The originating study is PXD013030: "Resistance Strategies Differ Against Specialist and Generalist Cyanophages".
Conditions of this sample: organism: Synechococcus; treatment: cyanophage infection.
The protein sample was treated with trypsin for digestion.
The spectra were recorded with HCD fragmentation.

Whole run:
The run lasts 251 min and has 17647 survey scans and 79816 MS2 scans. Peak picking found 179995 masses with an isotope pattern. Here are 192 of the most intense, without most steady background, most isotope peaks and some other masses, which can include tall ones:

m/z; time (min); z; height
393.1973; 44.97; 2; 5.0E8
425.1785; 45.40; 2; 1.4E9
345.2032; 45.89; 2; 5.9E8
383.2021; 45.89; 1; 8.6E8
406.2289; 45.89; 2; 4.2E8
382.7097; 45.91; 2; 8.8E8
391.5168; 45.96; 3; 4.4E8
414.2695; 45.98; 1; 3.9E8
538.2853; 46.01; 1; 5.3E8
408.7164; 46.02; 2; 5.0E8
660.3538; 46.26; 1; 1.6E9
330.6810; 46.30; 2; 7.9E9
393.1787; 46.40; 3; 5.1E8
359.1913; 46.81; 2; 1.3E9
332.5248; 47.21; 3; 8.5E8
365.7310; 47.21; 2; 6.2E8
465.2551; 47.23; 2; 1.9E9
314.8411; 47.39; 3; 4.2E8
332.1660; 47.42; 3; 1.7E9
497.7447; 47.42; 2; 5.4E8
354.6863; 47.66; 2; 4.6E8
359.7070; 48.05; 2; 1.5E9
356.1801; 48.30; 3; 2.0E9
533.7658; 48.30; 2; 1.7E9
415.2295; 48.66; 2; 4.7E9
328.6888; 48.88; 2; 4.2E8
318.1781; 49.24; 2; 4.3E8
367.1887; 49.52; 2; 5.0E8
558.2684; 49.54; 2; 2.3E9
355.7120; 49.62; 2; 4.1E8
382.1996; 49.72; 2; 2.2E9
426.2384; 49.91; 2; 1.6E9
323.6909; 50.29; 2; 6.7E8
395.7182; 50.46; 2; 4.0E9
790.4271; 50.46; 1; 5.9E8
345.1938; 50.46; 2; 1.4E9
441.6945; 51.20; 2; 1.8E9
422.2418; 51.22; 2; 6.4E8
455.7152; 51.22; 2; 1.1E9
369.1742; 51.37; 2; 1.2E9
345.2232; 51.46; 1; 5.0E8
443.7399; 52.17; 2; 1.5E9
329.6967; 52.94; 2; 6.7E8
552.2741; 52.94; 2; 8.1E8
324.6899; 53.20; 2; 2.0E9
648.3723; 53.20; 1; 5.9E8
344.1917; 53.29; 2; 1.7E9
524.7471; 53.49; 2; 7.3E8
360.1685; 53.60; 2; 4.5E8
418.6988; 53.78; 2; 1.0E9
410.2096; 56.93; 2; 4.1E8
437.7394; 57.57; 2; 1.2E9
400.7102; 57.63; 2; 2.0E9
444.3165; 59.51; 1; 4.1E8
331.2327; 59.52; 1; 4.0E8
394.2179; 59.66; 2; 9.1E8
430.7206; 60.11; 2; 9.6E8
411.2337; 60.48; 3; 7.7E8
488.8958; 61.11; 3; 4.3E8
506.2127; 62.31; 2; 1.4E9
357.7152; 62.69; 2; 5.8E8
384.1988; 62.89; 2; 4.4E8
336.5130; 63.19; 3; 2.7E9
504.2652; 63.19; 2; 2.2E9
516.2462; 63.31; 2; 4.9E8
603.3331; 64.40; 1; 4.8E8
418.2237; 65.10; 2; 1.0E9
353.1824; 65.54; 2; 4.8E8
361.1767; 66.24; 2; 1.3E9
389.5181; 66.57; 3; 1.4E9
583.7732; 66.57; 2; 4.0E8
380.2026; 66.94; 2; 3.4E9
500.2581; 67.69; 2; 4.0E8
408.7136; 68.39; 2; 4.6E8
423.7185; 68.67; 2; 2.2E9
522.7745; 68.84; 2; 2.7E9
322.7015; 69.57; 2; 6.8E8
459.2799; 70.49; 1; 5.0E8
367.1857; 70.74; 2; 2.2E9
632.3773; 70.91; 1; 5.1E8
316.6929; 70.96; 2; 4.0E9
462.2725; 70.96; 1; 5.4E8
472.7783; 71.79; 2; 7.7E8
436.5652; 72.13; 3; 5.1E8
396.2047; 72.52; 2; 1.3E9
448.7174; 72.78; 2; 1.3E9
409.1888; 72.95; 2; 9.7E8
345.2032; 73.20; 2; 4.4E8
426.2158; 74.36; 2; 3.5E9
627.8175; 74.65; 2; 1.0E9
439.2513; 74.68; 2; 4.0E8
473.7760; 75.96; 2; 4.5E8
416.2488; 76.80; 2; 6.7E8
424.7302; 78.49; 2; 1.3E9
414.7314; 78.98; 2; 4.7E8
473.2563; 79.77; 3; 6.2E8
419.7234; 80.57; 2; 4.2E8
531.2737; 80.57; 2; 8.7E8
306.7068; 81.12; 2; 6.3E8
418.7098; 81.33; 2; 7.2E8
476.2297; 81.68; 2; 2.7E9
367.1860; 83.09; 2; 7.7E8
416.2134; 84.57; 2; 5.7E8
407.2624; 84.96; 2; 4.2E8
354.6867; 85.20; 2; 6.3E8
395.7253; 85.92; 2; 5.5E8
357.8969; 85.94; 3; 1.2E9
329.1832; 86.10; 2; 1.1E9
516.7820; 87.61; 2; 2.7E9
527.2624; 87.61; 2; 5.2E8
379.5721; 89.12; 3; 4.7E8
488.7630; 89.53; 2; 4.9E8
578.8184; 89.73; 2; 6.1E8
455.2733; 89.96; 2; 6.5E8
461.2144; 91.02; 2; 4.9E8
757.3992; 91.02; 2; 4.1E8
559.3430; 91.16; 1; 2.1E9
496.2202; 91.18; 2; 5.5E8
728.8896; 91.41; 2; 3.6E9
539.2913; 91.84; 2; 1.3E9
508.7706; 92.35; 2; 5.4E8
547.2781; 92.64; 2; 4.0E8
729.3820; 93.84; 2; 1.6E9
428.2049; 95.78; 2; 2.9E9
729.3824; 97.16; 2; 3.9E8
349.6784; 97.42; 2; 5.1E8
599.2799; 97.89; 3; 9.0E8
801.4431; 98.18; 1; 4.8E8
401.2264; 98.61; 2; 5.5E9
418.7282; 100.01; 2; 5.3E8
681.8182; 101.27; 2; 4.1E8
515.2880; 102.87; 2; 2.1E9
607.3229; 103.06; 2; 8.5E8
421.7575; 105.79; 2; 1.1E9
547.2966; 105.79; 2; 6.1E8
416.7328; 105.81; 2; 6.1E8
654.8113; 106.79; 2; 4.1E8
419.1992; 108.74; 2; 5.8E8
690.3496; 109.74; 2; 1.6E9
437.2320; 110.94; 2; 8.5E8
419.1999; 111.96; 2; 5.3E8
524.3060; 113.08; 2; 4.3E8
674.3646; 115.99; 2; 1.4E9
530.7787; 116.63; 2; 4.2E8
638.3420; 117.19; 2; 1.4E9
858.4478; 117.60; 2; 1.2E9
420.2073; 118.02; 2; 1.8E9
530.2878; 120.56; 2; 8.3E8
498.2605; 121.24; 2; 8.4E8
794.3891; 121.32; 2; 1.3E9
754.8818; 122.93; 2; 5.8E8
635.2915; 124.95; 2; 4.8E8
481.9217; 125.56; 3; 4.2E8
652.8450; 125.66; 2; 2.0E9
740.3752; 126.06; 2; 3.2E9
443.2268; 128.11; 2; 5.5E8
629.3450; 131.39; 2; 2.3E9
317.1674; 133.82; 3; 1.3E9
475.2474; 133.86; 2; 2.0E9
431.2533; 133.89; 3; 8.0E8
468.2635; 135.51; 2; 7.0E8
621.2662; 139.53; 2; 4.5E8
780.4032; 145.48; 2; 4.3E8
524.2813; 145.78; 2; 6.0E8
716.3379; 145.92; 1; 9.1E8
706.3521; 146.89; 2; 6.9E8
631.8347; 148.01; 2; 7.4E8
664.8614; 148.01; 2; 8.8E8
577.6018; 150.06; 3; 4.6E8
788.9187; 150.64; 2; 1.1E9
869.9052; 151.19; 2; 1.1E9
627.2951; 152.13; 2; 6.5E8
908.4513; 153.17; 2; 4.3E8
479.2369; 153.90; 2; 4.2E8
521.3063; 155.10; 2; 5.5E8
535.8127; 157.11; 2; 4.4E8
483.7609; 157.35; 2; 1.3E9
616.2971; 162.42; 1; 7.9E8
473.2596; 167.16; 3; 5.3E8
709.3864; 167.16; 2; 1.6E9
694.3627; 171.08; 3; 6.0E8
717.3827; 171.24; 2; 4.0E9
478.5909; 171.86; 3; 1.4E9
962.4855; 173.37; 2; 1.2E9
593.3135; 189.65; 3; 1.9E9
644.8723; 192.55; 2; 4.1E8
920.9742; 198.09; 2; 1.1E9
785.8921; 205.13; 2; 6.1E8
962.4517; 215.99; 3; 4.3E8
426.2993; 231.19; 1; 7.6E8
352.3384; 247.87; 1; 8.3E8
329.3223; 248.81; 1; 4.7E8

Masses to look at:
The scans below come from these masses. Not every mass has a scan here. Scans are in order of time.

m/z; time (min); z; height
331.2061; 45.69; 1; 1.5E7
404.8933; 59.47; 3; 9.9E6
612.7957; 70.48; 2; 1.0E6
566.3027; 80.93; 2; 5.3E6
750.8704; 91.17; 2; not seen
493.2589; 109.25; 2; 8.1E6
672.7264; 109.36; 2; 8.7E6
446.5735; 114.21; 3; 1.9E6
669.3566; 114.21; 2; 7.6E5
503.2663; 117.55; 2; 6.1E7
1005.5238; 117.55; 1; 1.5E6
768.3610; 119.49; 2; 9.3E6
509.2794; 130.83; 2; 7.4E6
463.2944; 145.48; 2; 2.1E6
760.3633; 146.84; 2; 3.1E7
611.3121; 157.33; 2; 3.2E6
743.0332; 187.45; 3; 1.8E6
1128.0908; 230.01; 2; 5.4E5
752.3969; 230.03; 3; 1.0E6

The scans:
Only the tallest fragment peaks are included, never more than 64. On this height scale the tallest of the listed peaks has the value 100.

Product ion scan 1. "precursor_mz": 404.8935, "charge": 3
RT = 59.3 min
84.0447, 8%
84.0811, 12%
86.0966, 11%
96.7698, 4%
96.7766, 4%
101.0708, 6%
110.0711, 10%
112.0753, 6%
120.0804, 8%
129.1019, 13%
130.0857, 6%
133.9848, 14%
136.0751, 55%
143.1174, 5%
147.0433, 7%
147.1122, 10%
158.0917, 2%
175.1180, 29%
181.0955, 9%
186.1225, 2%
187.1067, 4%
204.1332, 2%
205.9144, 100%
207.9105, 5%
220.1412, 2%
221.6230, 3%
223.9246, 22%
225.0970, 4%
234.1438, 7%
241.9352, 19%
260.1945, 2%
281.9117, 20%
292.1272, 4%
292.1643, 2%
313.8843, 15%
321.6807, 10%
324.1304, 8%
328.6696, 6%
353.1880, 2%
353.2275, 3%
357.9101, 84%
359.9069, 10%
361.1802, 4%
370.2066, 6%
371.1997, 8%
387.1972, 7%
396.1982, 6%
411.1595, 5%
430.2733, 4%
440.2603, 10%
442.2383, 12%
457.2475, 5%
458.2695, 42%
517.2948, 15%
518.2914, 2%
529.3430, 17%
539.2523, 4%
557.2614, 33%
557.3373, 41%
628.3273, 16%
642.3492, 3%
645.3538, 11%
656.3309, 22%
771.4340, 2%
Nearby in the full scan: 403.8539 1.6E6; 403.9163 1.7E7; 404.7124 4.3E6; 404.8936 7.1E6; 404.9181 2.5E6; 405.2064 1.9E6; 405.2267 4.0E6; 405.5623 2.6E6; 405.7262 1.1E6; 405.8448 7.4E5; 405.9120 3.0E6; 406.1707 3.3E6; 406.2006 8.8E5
Proposed sequence: RLTSVVDAHSK (confidence 99%)
Ion assignments:
84.0811  Imm-K-NH3
86.0966  Imm-L/I
110.0711  Imm-H
129.1019  y1-H2O
130.0857  y1-NH3
147.1122  y1
186.1225  b3++
221.6230  y4++
234.1438  y2
324.1304  internal DAH
328.6696  y6++
353.1880  y3-H2O
353.2275  b3-H2O
371.1997  y3
411.1595  internal DAHS
430.2733  a4
440.2603  b4-H2O
442.2383  y4
458.2695  b4
529.3430  a5
539.2523  y5-H2O
557.2614  y5
557.3373  b5
656.3309  y6
771.4340  b7

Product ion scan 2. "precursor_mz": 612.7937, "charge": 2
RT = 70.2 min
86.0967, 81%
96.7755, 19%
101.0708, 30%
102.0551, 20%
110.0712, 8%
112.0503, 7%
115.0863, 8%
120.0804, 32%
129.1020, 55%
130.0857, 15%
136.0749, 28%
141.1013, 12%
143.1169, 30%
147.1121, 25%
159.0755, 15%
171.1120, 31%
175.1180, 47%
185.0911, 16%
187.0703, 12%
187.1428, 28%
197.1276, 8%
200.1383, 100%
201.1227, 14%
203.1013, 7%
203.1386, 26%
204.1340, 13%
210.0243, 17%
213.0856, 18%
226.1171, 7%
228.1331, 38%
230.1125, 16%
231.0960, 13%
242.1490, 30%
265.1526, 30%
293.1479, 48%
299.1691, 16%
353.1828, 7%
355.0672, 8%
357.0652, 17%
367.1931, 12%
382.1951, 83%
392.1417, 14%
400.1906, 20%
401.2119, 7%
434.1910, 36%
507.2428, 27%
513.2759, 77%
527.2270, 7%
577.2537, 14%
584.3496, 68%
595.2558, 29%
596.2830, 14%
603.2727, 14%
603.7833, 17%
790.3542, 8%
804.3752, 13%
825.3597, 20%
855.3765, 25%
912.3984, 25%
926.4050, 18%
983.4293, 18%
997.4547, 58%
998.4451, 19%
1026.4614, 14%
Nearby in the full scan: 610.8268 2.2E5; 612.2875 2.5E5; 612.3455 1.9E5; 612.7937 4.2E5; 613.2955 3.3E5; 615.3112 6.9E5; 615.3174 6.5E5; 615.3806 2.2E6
Proposed sequence: [Carbamidomethyl]-GLAASSQNEYK (confidence 70%)
Ion assignments:
86.0967  Imm-L/I
101.0708  Imm-Q
102.0551  Imm-E
129.1020  y1-H2O
130.0857  y1-NH3
136.0749  Imm-Y
147.1121  y1
200.1383  a2
228.1331  b2
230.1125  internal AAS
293.1479  y2-NH3
299.1691  b3
603.7833  precursor-H2O++
855.3765  y7
926.4050  y8
997.4547  y9

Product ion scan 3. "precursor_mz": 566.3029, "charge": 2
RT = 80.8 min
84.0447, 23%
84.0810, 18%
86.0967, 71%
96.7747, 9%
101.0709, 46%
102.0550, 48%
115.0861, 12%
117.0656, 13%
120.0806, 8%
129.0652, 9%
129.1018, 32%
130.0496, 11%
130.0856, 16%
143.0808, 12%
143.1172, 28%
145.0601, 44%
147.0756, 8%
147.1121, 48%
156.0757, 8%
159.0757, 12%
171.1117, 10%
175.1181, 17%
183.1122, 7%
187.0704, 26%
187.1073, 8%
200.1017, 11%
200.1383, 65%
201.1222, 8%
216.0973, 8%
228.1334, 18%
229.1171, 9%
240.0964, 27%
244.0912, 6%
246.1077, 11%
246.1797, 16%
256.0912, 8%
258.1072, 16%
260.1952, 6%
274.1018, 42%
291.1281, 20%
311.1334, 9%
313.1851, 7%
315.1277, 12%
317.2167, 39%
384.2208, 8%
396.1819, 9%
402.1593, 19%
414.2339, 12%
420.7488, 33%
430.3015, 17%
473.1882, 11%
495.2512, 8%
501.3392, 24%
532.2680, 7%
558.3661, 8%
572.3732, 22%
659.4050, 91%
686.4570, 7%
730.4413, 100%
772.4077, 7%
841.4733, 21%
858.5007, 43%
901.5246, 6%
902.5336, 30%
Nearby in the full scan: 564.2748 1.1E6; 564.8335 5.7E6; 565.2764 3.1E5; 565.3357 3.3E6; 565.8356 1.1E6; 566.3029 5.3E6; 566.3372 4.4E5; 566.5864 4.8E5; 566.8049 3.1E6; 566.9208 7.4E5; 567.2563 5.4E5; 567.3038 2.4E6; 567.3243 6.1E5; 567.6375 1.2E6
Proposed sequence: SGEQASAAIAVK (confidence 99%)
Ion assignments:
84.0447  Imm-E-H2O
84.0810  Imm-K-NH3
86.0967  Imm-L/I
101.0709  Imm-Q
102.0550  Imm-E
115.0861  internal AA-CO
117.0656  a2
129.1018  y1-H2O
130.0856  y1-NH3
143.0808  internal AA
143.1172  internal AV-CO
145.0601  b2
147.1121  y1
159.0757  internal AS
171.1117  internal AV
187.0704  internal GE
200.1017  internal QA
240.0964  internal EQ-H2O
246.1077  a3
246.1797  y2
256.0912  b3-H2O
258.1072  internal EQ
274.1018  b3
315.1277  internal GEQ
317.2167  y3
402.1593  b4
420.7488  y9-H2O++
430.3015  y4
501.3392  y5
572.3732  y6
659.4050  y7
730.4413  y8
841.4733  y9-NH3
858.5007  y9

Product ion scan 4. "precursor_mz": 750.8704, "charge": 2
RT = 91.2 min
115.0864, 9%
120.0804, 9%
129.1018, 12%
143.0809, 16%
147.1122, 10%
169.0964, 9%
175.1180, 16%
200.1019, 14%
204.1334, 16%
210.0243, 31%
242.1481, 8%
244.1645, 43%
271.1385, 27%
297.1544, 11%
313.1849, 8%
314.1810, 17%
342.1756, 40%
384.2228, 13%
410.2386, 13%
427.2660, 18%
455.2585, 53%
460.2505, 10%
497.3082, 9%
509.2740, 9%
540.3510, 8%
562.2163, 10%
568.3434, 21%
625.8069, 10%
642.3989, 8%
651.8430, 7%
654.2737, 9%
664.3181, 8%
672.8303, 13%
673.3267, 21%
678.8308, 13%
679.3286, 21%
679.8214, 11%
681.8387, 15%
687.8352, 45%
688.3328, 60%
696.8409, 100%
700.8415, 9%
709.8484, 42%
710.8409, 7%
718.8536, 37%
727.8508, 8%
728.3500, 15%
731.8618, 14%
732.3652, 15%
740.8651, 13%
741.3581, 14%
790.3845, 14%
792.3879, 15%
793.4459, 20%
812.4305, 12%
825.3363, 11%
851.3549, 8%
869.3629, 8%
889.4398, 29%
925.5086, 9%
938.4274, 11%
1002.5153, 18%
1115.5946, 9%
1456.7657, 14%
Proposed sequence: unknown

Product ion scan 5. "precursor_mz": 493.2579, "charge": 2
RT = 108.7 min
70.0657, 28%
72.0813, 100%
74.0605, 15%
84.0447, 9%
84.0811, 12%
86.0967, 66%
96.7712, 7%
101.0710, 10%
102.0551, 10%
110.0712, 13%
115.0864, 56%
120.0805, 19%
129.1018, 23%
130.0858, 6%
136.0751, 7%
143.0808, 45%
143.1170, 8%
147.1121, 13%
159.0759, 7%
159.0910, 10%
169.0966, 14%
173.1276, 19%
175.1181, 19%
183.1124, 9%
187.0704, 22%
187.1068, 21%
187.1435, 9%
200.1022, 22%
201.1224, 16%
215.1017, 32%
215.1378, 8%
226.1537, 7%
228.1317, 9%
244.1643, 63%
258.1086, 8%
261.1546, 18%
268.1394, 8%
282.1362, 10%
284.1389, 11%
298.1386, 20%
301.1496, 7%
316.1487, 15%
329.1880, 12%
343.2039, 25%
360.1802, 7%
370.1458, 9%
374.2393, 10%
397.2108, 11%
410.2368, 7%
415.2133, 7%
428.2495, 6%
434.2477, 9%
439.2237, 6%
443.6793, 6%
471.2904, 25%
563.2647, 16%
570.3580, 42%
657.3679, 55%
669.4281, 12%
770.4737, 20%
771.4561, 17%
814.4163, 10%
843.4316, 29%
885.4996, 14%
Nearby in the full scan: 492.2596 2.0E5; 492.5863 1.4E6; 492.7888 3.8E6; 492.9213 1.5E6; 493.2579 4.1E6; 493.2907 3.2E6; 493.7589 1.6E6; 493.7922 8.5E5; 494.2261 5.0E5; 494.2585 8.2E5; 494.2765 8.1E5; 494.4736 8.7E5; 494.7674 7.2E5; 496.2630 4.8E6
Proposed sequence: AAGEPWINK (confidence 99%)
Ion assignments:
70.0657  Imm-P
84.0447  Imm-E-H2O
84.0811  Imm-K-NH3
86.0967  Imm-L/I
102.0551  Imm-E
115.0864  a2
129.1018  y1-H2O
130.0858  y1-NH3
143.0808  b2
147.1121  y1
159.0910  Imm-W
200.1022  b3
258.1086  internal AGE
261.1546  y2
329.1880  y5++
374.2393  y3
657.3679  y5
843.4316  y7

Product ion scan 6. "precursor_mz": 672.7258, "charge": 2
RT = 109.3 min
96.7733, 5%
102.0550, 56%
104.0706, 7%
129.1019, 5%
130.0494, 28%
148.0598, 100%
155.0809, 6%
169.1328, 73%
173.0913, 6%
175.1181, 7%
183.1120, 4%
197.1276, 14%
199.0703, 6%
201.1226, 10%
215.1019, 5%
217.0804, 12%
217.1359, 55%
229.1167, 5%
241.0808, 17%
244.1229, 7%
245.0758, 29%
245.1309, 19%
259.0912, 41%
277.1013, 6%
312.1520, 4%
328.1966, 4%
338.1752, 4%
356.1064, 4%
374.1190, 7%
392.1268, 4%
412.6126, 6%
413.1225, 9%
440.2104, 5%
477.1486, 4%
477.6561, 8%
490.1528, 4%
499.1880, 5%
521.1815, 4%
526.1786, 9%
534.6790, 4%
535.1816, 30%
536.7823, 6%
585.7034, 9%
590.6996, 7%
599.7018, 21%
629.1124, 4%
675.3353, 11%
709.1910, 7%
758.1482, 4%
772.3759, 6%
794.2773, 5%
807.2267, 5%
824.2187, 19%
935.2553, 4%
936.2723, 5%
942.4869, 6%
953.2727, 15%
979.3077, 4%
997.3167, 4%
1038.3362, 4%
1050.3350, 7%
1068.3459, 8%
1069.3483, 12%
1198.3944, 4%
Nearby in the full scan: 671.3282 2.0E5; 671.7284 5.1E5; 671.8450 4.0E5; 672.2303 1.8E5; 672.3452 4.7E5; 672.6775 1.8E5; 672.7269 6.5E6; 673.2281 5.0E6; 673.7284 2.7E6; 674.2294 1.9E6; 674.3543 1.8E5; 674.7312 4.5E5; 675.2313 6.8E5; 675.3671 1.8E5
Proposed sequence: unknown

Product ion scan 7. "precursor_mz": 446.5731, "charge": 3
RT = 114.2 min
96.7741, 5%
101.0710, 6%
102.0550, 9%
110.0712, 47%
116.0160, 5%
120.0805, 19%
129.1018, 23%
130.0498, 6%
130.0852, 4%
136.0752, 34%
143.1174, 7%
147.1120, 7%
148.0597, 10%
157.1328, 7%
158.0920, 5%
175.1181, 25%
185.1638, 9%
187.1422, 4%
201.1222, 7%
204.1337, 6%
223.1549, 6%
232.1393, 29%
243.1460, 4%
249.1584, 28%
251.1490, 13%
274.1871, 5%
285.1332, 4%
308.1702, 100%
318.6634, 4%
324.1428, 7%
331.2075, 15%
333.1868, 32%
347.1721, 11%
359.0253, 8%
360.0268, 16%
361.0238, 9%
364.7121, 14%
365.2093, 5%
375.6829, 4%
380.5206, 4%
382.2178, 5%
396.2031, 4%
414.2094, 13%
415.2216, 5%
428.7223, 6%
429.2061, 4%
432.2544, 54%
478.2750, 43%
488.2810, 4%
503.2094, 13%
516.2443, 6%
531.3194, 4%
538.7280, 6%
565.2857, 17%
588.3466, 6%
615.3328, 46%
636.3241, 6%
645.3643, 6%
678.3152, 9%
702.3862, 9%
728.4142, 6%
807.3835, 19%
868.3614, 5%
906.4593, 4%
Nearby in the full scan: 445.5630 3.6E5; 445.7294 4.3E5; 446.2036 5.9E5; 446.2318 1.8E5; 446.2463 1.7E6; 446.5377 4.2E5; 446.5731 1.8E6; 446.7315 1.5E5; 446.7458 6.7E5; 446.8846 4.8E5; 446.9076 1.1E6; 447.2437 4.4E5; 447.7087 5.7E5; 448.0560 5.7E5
Proposed sequence: HWLGAAGGGVVGTR (confidence 99%)
Ion assignments:
110.0712  Imm-H
158.0920  y1-NH3
175.1181  y1
318.6634  b6++
324.1428  b2
333.1868  y3
347.1721  b7++
375.6829  b8++
432.2544  y4
531.3194  y5
565.2857  b5
588.3466  y6
636.3241  b6
645.3643  y7
702.3862  y8
807.3835  b9
906.4593  b10
Apparently also in the isolation window: YLHFGVR, 2+, precursor 446.25. Ions: y2 274.1871, y3 331.2075, b3 414.2094, y4 478.2750, y5 615.3328, y6 728.4142

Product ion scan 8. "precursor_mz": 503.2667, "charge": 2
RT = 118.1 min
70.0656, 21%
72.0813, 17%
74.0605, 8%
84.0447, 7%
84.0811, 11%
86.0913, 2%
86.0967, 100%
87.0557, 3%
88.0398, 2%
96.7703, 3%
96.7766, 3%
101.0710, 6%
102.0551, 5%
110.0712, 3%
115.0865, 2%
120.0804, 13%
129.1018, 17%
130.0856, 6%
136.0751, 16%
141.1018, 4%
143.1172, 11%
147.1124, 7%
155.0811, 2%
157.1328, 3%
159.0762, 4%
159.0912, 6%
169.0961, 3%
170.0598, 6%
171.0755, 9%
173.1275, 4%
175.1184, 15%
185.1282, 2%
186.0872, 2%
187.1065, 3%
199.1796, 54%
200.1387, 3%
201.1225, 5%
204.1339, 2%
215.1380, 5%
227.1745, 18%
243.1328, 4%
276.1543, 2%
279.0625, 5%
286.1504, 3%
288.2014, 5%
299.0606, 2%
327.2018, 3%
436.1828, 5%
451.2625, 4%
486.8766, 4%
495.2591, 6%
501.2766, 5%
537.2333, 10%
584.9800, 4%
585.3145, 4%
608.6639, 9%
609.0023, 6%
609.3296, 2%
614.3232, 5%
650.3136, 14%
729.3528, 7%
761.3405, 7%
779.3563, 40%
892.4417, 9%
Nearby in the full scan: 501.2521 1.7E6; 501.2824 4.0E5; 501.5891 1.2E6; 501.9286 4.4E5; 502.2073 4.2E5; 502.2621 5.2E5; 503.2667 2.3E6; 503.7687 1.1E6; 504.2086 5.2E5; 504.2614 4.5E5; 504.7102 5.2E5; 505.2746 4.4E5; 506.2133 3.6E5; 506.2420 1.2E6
Proposed sequence: LLELTC[Carbamidomethyl]EK (confidence 99%)
Ion assignments:
74.0605  Imm-T
84.0447  Imm-E-H2O
84.0811  Imm-K-NH3
86.0967  Imm-L/I
102.0551  Imm-E
129.1018  y1-H2O
130.0856  y1-NH3
147.1124  y1
199.1796  a2
215.1380  internal LT
227.1745  b2
243.1328  internal LE
276.1543  y2
436.1828  y3
537.2333  y4
650.3136  y5
761.3405  y6-H2O
779.3563  y6
892.4417  y7

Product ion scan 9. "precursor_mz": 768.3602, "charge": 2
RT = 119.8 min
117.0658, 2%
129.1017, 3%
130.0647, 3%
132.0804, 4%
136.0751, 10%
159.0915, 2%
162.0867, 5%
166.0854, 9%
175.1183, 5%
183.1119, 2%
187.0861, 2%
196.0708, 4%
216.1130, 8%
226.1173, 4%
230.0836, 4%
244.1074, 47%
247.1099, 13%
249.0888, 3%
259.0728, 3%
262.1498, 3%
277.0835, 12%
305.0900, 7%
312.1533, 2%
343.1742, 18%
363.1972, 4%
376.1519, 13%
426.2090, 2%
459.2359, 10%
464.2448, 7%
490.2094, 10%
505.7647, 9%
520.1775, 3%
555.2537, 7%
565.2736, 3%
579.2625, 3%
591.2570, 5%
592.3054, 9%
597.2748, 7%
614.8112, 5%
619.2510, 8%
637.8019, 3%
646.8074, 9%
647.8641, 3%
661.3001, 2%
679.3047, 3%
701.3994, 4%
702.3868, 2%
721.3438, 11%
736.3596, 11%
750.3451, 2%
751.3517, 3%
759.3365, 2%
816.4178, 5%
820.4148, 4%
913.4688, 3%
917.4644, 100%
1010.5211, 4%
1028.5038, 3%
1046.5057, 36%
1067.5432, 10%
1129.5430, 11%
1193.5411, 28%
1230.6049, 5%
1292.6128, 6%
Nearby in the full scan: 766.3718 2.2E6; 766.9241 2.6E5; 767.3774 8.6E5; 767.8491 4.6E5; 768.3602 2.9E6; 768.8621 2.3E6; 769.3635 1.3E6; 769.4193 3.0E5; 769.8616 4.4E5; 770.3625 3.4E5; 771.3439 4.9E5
Proposed sequence: GWVM[Oxidation]EPVEQTTSR (confidence 99%)
Ion assignments:
159.0915  Imm-W
175.1183  y1
216.1130  a2
244.1074  b2
247.1099  internal VM[Oxidation]
249.0888  internal M[Oxidation]E-CO
259.0728  internal M[Oxidation]E-H2O
262.1498  y2
277.0835  internal M[Oxidation]E
343.1742  b3
363.1972  y3
376.1519  internal VM[Oxidation]E
426.2090  b4-CH4SO
459.2359  y8++
464.2448  y4
490.2094  b4
555.2537  b5-CH4SO
565.2736  y10-CH4SO++
591.2570  a5
592.3054  y5
597.2748  y10++
614.8112  y11-CH4SO++
619.2510  b5
637.8019  y11-H2O++
646.8074  y11++
721.3438  y6
736.3596  precursor-CH4SO++
820.4148  y7
917.4644  y8
1028.5038  y9-H2O
1046.5057  y9
1129.5430  y10-CH4SO
1193.5411  y10
1292.6128  y11

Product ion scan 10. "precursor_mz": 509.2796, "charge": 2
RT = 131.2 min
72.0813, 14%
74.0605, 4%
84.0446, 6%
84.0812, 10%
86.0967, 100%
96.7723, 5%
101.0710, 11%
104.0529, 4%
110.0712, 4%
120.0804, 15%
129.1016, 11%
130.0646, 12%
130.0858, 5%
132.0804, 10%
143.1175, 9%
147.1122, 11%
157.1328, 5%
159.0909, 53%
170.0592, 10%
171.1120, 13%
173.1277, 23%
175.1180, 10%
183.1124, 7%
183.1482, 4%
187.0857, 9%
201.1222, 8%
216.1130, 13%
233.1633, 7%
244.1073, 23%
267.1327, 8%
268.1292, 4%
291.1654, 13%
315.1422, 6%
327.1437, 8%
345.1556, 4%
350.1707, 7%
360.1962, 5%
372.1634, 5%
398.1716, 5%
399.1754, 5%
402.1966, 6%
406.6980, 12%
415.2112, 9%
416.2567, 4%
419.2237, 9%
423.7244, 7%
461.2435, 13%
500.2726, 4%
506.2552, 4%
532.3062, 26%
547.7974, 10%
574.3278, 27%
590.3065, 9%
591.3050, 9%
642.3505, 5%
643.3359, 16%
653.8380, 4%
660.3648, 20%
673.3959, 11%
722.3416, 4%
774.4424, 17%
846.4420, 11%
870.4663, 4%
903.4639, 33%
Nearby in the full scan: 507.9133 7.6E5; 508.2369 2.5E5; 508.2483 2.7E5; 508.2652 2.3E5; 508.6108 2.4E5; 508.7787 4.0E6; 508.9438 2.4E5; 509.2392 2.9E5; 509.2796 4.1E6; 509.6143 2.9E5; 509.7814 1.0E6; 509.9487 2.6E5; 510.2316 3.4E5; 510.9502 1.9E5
Proposed sequence: GWTVITANR (confidence 90%)
Ion assignments:
72.0813  Imm-V
74.0605  Imm-T
86.0967  Imm-L/I
159.0909  Imm-W
175.1180  y1
216.1130  a2
244.1073  b2
327.1437  b3-H2O
345.1556  b3
360.1962  y3
461.2435  y4
500.2726  precursor-H2O++
574.3278  y5
673.3959  y6
774.4424  y7
Apparently also in the isolation window: LGWQLQGSK, 2+, precursor 508.78. Ions: y1 147.1122, b2 171.1120, y3 291.1654, y4 419.2237, y5 532.3062, y6 660.3648, y7 846.4420, y8 903.4639

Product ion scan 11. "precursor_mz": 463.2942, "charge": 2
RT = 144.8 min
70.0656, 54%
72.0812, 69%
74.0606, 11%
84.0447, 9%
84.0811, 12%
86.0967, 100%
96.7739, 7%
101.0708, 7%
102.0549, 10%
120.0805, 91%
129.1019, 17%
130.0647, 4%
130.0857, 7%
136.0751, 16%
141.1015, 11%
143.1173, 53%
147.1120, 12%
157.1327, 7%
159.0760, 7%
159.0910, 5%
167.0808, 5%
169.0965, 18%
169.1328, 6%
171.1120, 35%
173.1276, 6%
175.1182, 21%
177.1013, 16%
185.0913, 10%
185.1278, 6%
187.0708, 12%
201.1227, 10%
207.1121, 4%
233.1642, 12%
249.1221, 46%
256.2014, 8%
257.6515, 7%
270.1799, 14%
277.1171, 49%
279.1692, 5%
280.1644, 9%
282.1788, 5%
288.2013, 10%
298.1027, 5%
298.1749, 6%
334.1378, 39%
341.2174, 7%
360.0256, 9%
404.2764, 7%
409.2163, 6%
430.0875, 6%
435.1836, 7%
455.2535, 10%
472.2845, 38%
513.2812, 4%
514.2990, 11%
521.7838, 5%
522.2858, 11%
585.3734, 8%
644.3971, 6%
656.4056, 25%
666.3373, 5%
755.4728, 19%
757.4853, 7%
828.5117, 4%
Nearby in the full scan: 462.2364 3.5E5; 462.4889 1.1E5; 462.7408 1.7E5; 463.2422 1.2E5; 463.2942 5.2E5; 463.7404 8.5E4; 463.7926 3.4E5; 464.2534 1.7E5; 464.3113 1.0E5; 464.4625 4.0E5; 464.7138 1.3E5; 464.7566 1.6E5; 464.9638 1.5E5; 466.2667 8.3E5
Proposed sequence: AVVAIPSIR (confidence 99%)
Ion assignments:
70.0656  Imm-P
72.0812  Imm-V
86.0967  Imm-L/I
143.1173  a2
157.1327  internal AI-CO
167.0808  internal PS-H2O
171.1120  b2
173.1276  internal SI-CO
175.1182  y1
185.0913  internal PS
185.1278  internal AI
201.1227  internal SI
270.1799  b3
280.1644  internal IPS-H2O
282.1788  internal AIP
288.2013  y2
298.1749  internal IPS
341.2174  b4
472.2845  y4
585.3734  y5
656.4056  y6
755.4728  y7

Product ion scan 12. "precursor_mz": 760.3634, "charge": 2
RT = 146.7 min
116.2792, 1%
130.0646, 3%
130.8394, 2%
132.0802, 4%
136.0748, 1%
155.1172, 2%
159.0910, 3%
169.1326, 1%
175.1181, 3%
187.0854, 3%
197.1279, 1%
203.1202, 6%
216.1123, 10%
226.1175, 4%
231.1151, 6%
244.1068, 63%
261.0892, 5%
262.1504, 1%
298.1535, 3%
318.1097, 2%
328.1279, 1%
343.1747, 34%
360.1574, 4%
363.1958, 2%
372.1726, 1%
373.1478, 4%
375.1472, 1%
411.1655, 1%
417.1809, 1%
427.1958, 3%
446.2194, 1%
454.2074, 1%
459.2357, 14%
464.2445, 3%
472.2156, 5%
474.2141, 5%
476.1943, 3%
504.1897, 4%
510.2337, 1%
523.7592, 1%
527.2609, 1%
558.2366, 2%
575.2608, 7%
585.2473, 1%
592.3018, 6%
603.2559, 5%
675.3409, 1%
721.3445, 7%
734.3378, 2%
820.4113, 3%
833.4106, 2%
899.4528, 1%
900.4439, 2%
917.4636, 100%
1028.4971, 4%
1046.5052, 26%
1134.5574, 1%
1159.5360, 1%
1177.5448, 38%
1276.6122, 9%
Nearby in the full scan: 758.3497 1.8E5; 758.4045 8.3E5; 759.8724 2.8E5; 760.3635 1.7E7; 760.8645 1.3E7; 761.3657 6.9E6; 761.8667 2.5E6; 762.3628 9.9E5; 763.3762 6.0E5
Compared with scan 9, this peptide measures about 15.99 Da lighter. Recurring here: that scan's y3, y4, y5, y6, y7, y8, y8++ and y9. Shifted by that mass: scan 9's b4 to 474.2141, b5 to 603.2559, y10 to 1177.5448, y11 to 1276.6122.
Proposed sequence: GWVMEPVEQTTSR (confidence 99%)
Ion assignments:
159.0910  Imm-W
169.1326  internal PV-CO
175.1181  y1
197.1279  internal PV
203.1202  internal VM-CO
216.1123  a2
231.1151  internal VM
244.1068  b2
261.0892  internal ME
262.1504  y2
343.1747  b3
360.1574  internal VME
363.1958  y3
446.2194  a4
459.2357  y8++
464.2445  y4
474.2141  b4
523.7592  y9++
575.2608  a5
585.2473  b5-H2O
592.3018  y5
603.2559  b5
721.3445  y6
820.4113  y7
899.4528  y8-H2O
900.4439  y8-NH3
917.4636  y8
1028.4971  y9-H2O
1046.5052  y9
1159.5360  y10-H2O
1177.5448  y10
1276.6122  y11

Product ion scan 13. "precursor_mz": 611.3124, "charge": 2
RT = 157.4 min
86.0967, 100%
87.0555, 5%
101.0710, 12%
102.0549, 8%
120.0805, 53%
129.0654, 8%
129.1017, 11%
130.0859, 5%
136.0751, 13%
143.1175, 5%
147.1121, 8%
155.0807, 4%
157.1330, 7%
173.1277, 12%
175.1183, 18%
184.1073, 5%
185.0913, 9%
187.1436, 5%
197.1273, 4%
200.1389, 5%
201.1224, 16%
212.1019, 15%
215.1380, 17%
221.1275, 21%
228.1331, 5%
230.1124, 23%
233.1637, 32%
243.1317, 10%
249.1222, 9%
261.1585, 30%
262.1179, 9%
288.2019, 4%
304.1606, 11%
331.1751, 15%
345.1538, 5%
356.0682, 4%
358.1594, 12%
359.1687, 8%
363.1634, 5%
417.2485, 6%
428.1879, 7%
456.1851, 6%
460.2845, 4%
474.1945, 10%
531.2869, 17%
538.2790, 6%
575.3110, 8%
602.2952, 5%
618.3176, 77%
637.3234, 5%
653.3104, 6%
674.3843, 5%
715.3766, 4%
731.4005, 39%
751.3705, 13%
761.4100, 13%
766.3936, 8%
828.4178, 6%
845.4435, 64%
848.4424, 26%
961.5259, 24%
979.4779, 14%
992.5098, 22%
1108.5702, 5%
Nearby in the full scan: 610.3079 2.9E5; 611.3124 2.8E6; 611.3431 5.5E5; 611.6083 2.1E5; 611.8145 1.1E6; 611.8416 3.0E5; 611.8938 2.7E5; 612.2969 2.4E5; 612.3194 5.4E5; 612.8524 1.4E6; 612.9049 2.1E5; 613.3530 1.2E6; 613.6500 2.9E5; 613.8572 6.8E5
Proposed sequence: GATFNLSNLRE (confidence 99%)
Ion assignments:
86.0967  Imm-L/I
87.0555  Imm-N
101.0710  a2
102.0549  Imm-E
120.0805  Imm-F
129.0654  b2
173.1277  internal LS-CO
200.1389  internal NL-CO
201.1224  internal LS
212.1019  b3-H2O
221.1275  internal TF-CO
228.1331  internal NL
230.1124  b3
249.1222  internal TF
262.1179  internal FN
304.1606  y2
345.1538  internal TFN-H2O
359.1687  b4-H2O
363.1634  internal TFN
474.1945  b5-NH3
531.2869  y4
538.2790  y9-H2O++
618.3176  y5
731.4005  y6
828.4178  y7-NH3
845.4435  y7
992.5098  y8

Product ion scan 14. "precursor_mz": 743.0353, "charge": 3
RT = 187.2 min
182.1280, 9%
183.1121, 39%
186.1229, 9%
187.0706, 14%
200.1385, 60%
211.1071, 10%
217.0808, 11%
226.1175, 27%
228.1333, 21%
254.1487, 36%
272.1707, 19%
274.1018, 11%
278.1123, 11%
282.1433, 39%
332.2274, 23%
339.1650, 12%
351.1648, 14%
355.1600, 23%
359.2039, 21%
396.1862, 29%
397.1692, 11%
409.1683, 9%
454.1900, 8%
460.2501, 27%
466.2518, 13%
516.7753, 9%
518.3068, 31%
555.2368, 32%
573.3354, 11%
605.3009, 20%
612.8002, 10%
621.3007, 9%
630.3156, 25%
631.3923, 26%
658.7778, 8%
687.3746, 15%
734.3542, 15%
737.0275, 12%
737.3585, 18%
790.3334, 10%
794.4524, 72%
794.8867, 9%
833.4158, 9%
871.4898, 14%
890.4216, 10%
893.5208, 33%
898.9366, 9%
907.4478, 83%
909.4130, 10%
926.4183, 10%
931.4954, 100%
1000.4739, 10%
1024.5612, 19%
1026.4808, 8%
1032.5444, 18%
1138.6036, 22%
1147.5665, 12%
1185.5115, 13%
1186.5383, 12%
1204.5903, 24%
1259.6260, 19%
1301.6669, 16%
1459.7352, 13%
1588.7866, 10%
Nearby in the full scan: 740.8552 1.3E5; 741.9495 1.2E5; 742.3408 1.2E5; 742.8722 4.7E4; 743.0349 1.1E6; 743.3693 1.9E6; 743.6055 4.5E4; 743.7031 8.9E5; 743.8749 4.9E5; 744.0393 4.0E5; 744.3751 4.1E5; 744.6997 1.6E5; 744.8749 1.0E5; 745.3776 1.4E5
Proposed sequence: QVADPQESAYNMVYLWK[Carbamidomethyl]K (confidence 50%); QVADPQESAYNMVYLWKK[Carbamidomethyl] (confidence 25%)
The site of the modification is ambiguous.
Ion assignments, assuming the first:
187.0706  internal AD
200.1385  a2
211.1071  b2-NH3
217.0808  internal ES
226.1175  internal PQ
228.1333  b2
278.1123  internal YN
282.1433  b3-NH3
332.2274  y2
355.1600  internal PQE
396.1862  b4-H2O
397.1692  b4-NH3
518.3068  y3
621.3007  b6-H2O
631.3923  y4
737.0275  precursor-H2O+++
737.3585  precursor-NH3+++
794.4524  y5
794.8867  y12++
893.5208  y6
898.9366  y14-NH3++
907.4478  y14++
926.4183  b9
1000.4739  y16++
1024.5612  y7
1138.6036  y8
1185.5115  b11-H2O
1301.6669  y9
1459.7352  y11
1588.7866  y12

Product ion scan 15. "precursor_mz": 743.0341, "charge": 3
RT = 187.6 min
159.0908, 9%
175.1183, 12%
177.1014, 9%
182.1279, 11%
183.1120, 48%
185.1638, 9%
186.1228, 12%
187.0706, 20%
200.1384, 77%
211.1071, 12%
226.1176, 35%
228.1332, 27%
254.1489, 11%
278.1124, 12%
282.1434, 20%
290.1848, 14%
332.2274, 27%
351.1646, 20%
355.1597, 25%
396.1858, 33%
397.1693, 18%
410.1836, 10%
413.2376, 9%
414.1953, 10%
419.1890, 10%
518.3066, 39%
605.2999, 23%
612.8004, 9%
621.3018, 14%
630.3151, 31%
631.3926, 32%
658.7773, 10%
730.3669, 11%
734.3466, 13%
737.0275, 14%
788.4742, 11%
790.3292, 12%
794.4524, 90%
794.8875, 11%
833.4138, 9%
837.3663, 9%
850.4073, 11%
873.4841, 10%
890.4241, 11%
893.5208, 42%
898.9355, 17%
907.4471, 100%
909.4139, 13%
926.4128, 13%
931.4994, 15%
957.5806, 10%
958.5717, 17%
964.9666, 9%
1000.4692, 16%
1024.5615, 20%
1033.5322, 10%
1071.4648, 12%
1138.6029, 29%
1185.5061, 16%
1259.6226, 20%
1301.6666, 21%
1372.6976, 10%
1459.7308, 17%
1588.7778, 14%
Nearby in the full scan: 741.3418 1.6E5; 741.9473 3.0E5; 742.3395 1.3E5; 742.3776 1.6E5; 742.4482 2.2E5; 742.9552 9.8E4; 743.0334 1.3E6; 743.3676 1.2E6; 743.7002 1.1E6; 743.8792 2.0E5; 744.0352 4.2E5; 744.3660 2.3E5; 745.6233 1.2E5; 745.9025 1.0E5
Proposed sequence: QVADPQESAYNMVYLWK[Carbamidomethyl]K (confidence 50%); QVADPQESAYNMVYLWKK[Carbamidomethyl] (confidence 25%)
The site of the modification is ambiguous.
Ion assignments, assuming the first:
159.0908  Imm-W
187.0706  internal AD
200.1384  a2
211.1071  b2-NH3
226.1176  internal PQ
228.1332  b2
278.1124  internal YN
282.1434  b3-NH3
332.2274  y2
355.1597  internal PQE
396.1858  b4-H2O
397.1693  b4-NH3
414.1953  b4
518.3066  y3
621.3018  b6-H2O
631.3926  y4
730.3669  y11++
737.0275  precursor-H2O+++
794.4524  y5
794.8875  y12++
837.3663  b8-H2O
850.4073  y13-NH3++
893.5208  y6
898.9355  y14-NH3++
907.4471  y14++
926.4128  b9
964.9666  y15++
1000.4692  y16++
1024.5615  y7
1071.4648  b10-H2O
1138.6029  y8
1185.5061  b11-H2O
1301.6666  y9
1372.6976  y10
1459.7308  y11
1588.7778  y12

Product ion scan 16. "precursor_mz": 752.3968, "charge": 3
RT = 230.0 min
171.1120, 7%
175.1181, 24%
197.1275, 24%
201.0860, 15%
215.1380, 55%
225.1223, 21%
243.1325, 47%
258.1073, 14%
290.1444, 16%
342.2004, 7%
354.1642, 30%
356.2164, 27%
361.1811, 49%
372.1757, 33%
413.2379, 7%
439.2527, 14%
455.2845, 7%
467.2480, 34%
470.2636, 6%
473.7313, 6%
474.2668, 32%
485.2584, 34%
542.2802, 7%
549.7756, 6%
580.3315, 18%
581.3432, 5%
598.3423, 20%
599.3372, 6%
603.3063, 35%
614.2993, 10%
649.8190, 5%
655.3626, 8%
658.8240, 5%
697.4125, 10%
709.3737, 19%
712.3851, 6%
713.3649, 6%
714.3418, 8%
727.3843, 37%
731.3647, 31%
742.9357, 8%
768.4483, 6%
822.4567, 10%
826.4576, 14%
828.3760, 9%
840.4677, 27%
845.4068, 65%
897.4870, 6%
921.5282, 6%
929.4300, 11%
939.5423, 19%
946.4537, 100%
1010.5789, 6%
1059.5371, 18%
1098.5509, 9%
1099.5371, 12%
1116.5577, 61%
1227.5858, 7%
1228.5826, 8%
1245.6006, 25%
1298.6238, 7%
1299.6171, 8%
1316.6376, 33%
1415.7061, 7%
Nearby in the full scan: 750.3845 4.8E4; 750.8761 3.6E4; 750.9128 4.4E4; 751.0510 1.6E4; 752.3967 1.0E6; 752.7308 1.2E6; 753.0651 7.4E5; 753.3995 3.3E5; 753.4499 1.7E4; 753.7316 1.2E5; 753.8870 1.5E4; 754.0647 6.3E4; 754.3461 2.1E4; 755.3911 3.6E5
Proposed sequence: EIEIIELVAEGLTNQEIADR (confidence 99%)
Ion assignments:
171.1120  internal VA
175.1181  y1
201.0860  internal AE
215.1380  a2
225.1223  b2-H2O
243.1325  b2
258.1073  internal QE
290.1444  y2
342.2004  internal ELV
354.1642  b3-H2O
356.2164  internal IEI
361.1811  y3
372.1757  b3
413.2379  internal ELVA
455.2845  internal IELV
467.2480  b4-H2O
473.7313  y8++
474.2668  y4
485.2584  b4
549.7756  y10-H2O++
580.3315  b5-H2O
598.3423  b5
603.3063  y5
614.2993  y11-H2O++
649.8190  y12-H2O++
658.8240  y12++
709.3737  b6-H2O
714.3418  y6-NH3
727.3843  b6
731.3647  y6
822.4567  b7-H2O
828.3760  y7-NH3
840.4677  b7
845.4068  y7
921.5282  b8-H2O
929.4300  y8-NH3
939.5423  b8
946.4537  y8
1010.5789  b9
1059.5371  y9
1098.5509  y10-H2O
1099.5371  y10-NH3
1116.5577  y10
1227.5858  y11-H2O
1228.5826  y11-NH3
1245.6006  y11
1298.6238  y12-H2O
1299.6171  y12-NH3
1316.6376  y12
1415.7061  y13

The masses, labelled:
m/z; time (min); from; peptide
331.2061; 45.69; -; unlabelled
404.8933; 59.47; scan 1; RLTSVVDAHSK
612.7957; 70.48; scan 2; [Carbamidomethyl]-GLAASSQNEYK (uncertain)
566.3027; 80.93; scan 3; SGEQASAAIAVK
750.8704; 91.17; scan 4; unlabelled
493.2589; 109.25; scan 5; AAGEPWINK
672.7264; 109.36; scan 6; unlabelled
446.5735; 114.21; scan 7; HWLGAAGGGVVGTR
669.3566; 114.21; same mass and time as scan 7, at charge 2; HWLGAAGGGVVGTR
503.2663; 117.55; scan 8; LLELTC[Carbamidomethyl]EK
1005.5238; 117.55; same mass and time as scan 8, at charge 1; LLELTC[Carbamidomethyl]EK
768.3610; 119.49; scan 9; GWVM[Oxidation]EPVEQTTSR
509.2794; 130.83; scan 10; GWTVITANR
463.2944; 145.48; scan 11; AVVAIPSIR
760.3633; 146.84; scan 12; GWVMEPVEQTTSR
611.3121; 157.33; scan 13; GATFNLSNLRE
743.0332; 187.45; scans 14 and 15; QVADPQESAYNMVYLWK[Carbamidomethyl]K (uncertain)
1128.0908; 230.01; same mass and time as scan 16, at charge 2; EIEIIELVAEGLTNQEIADR
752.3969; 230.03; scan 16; EIEIIELVAEGLTNQEIADR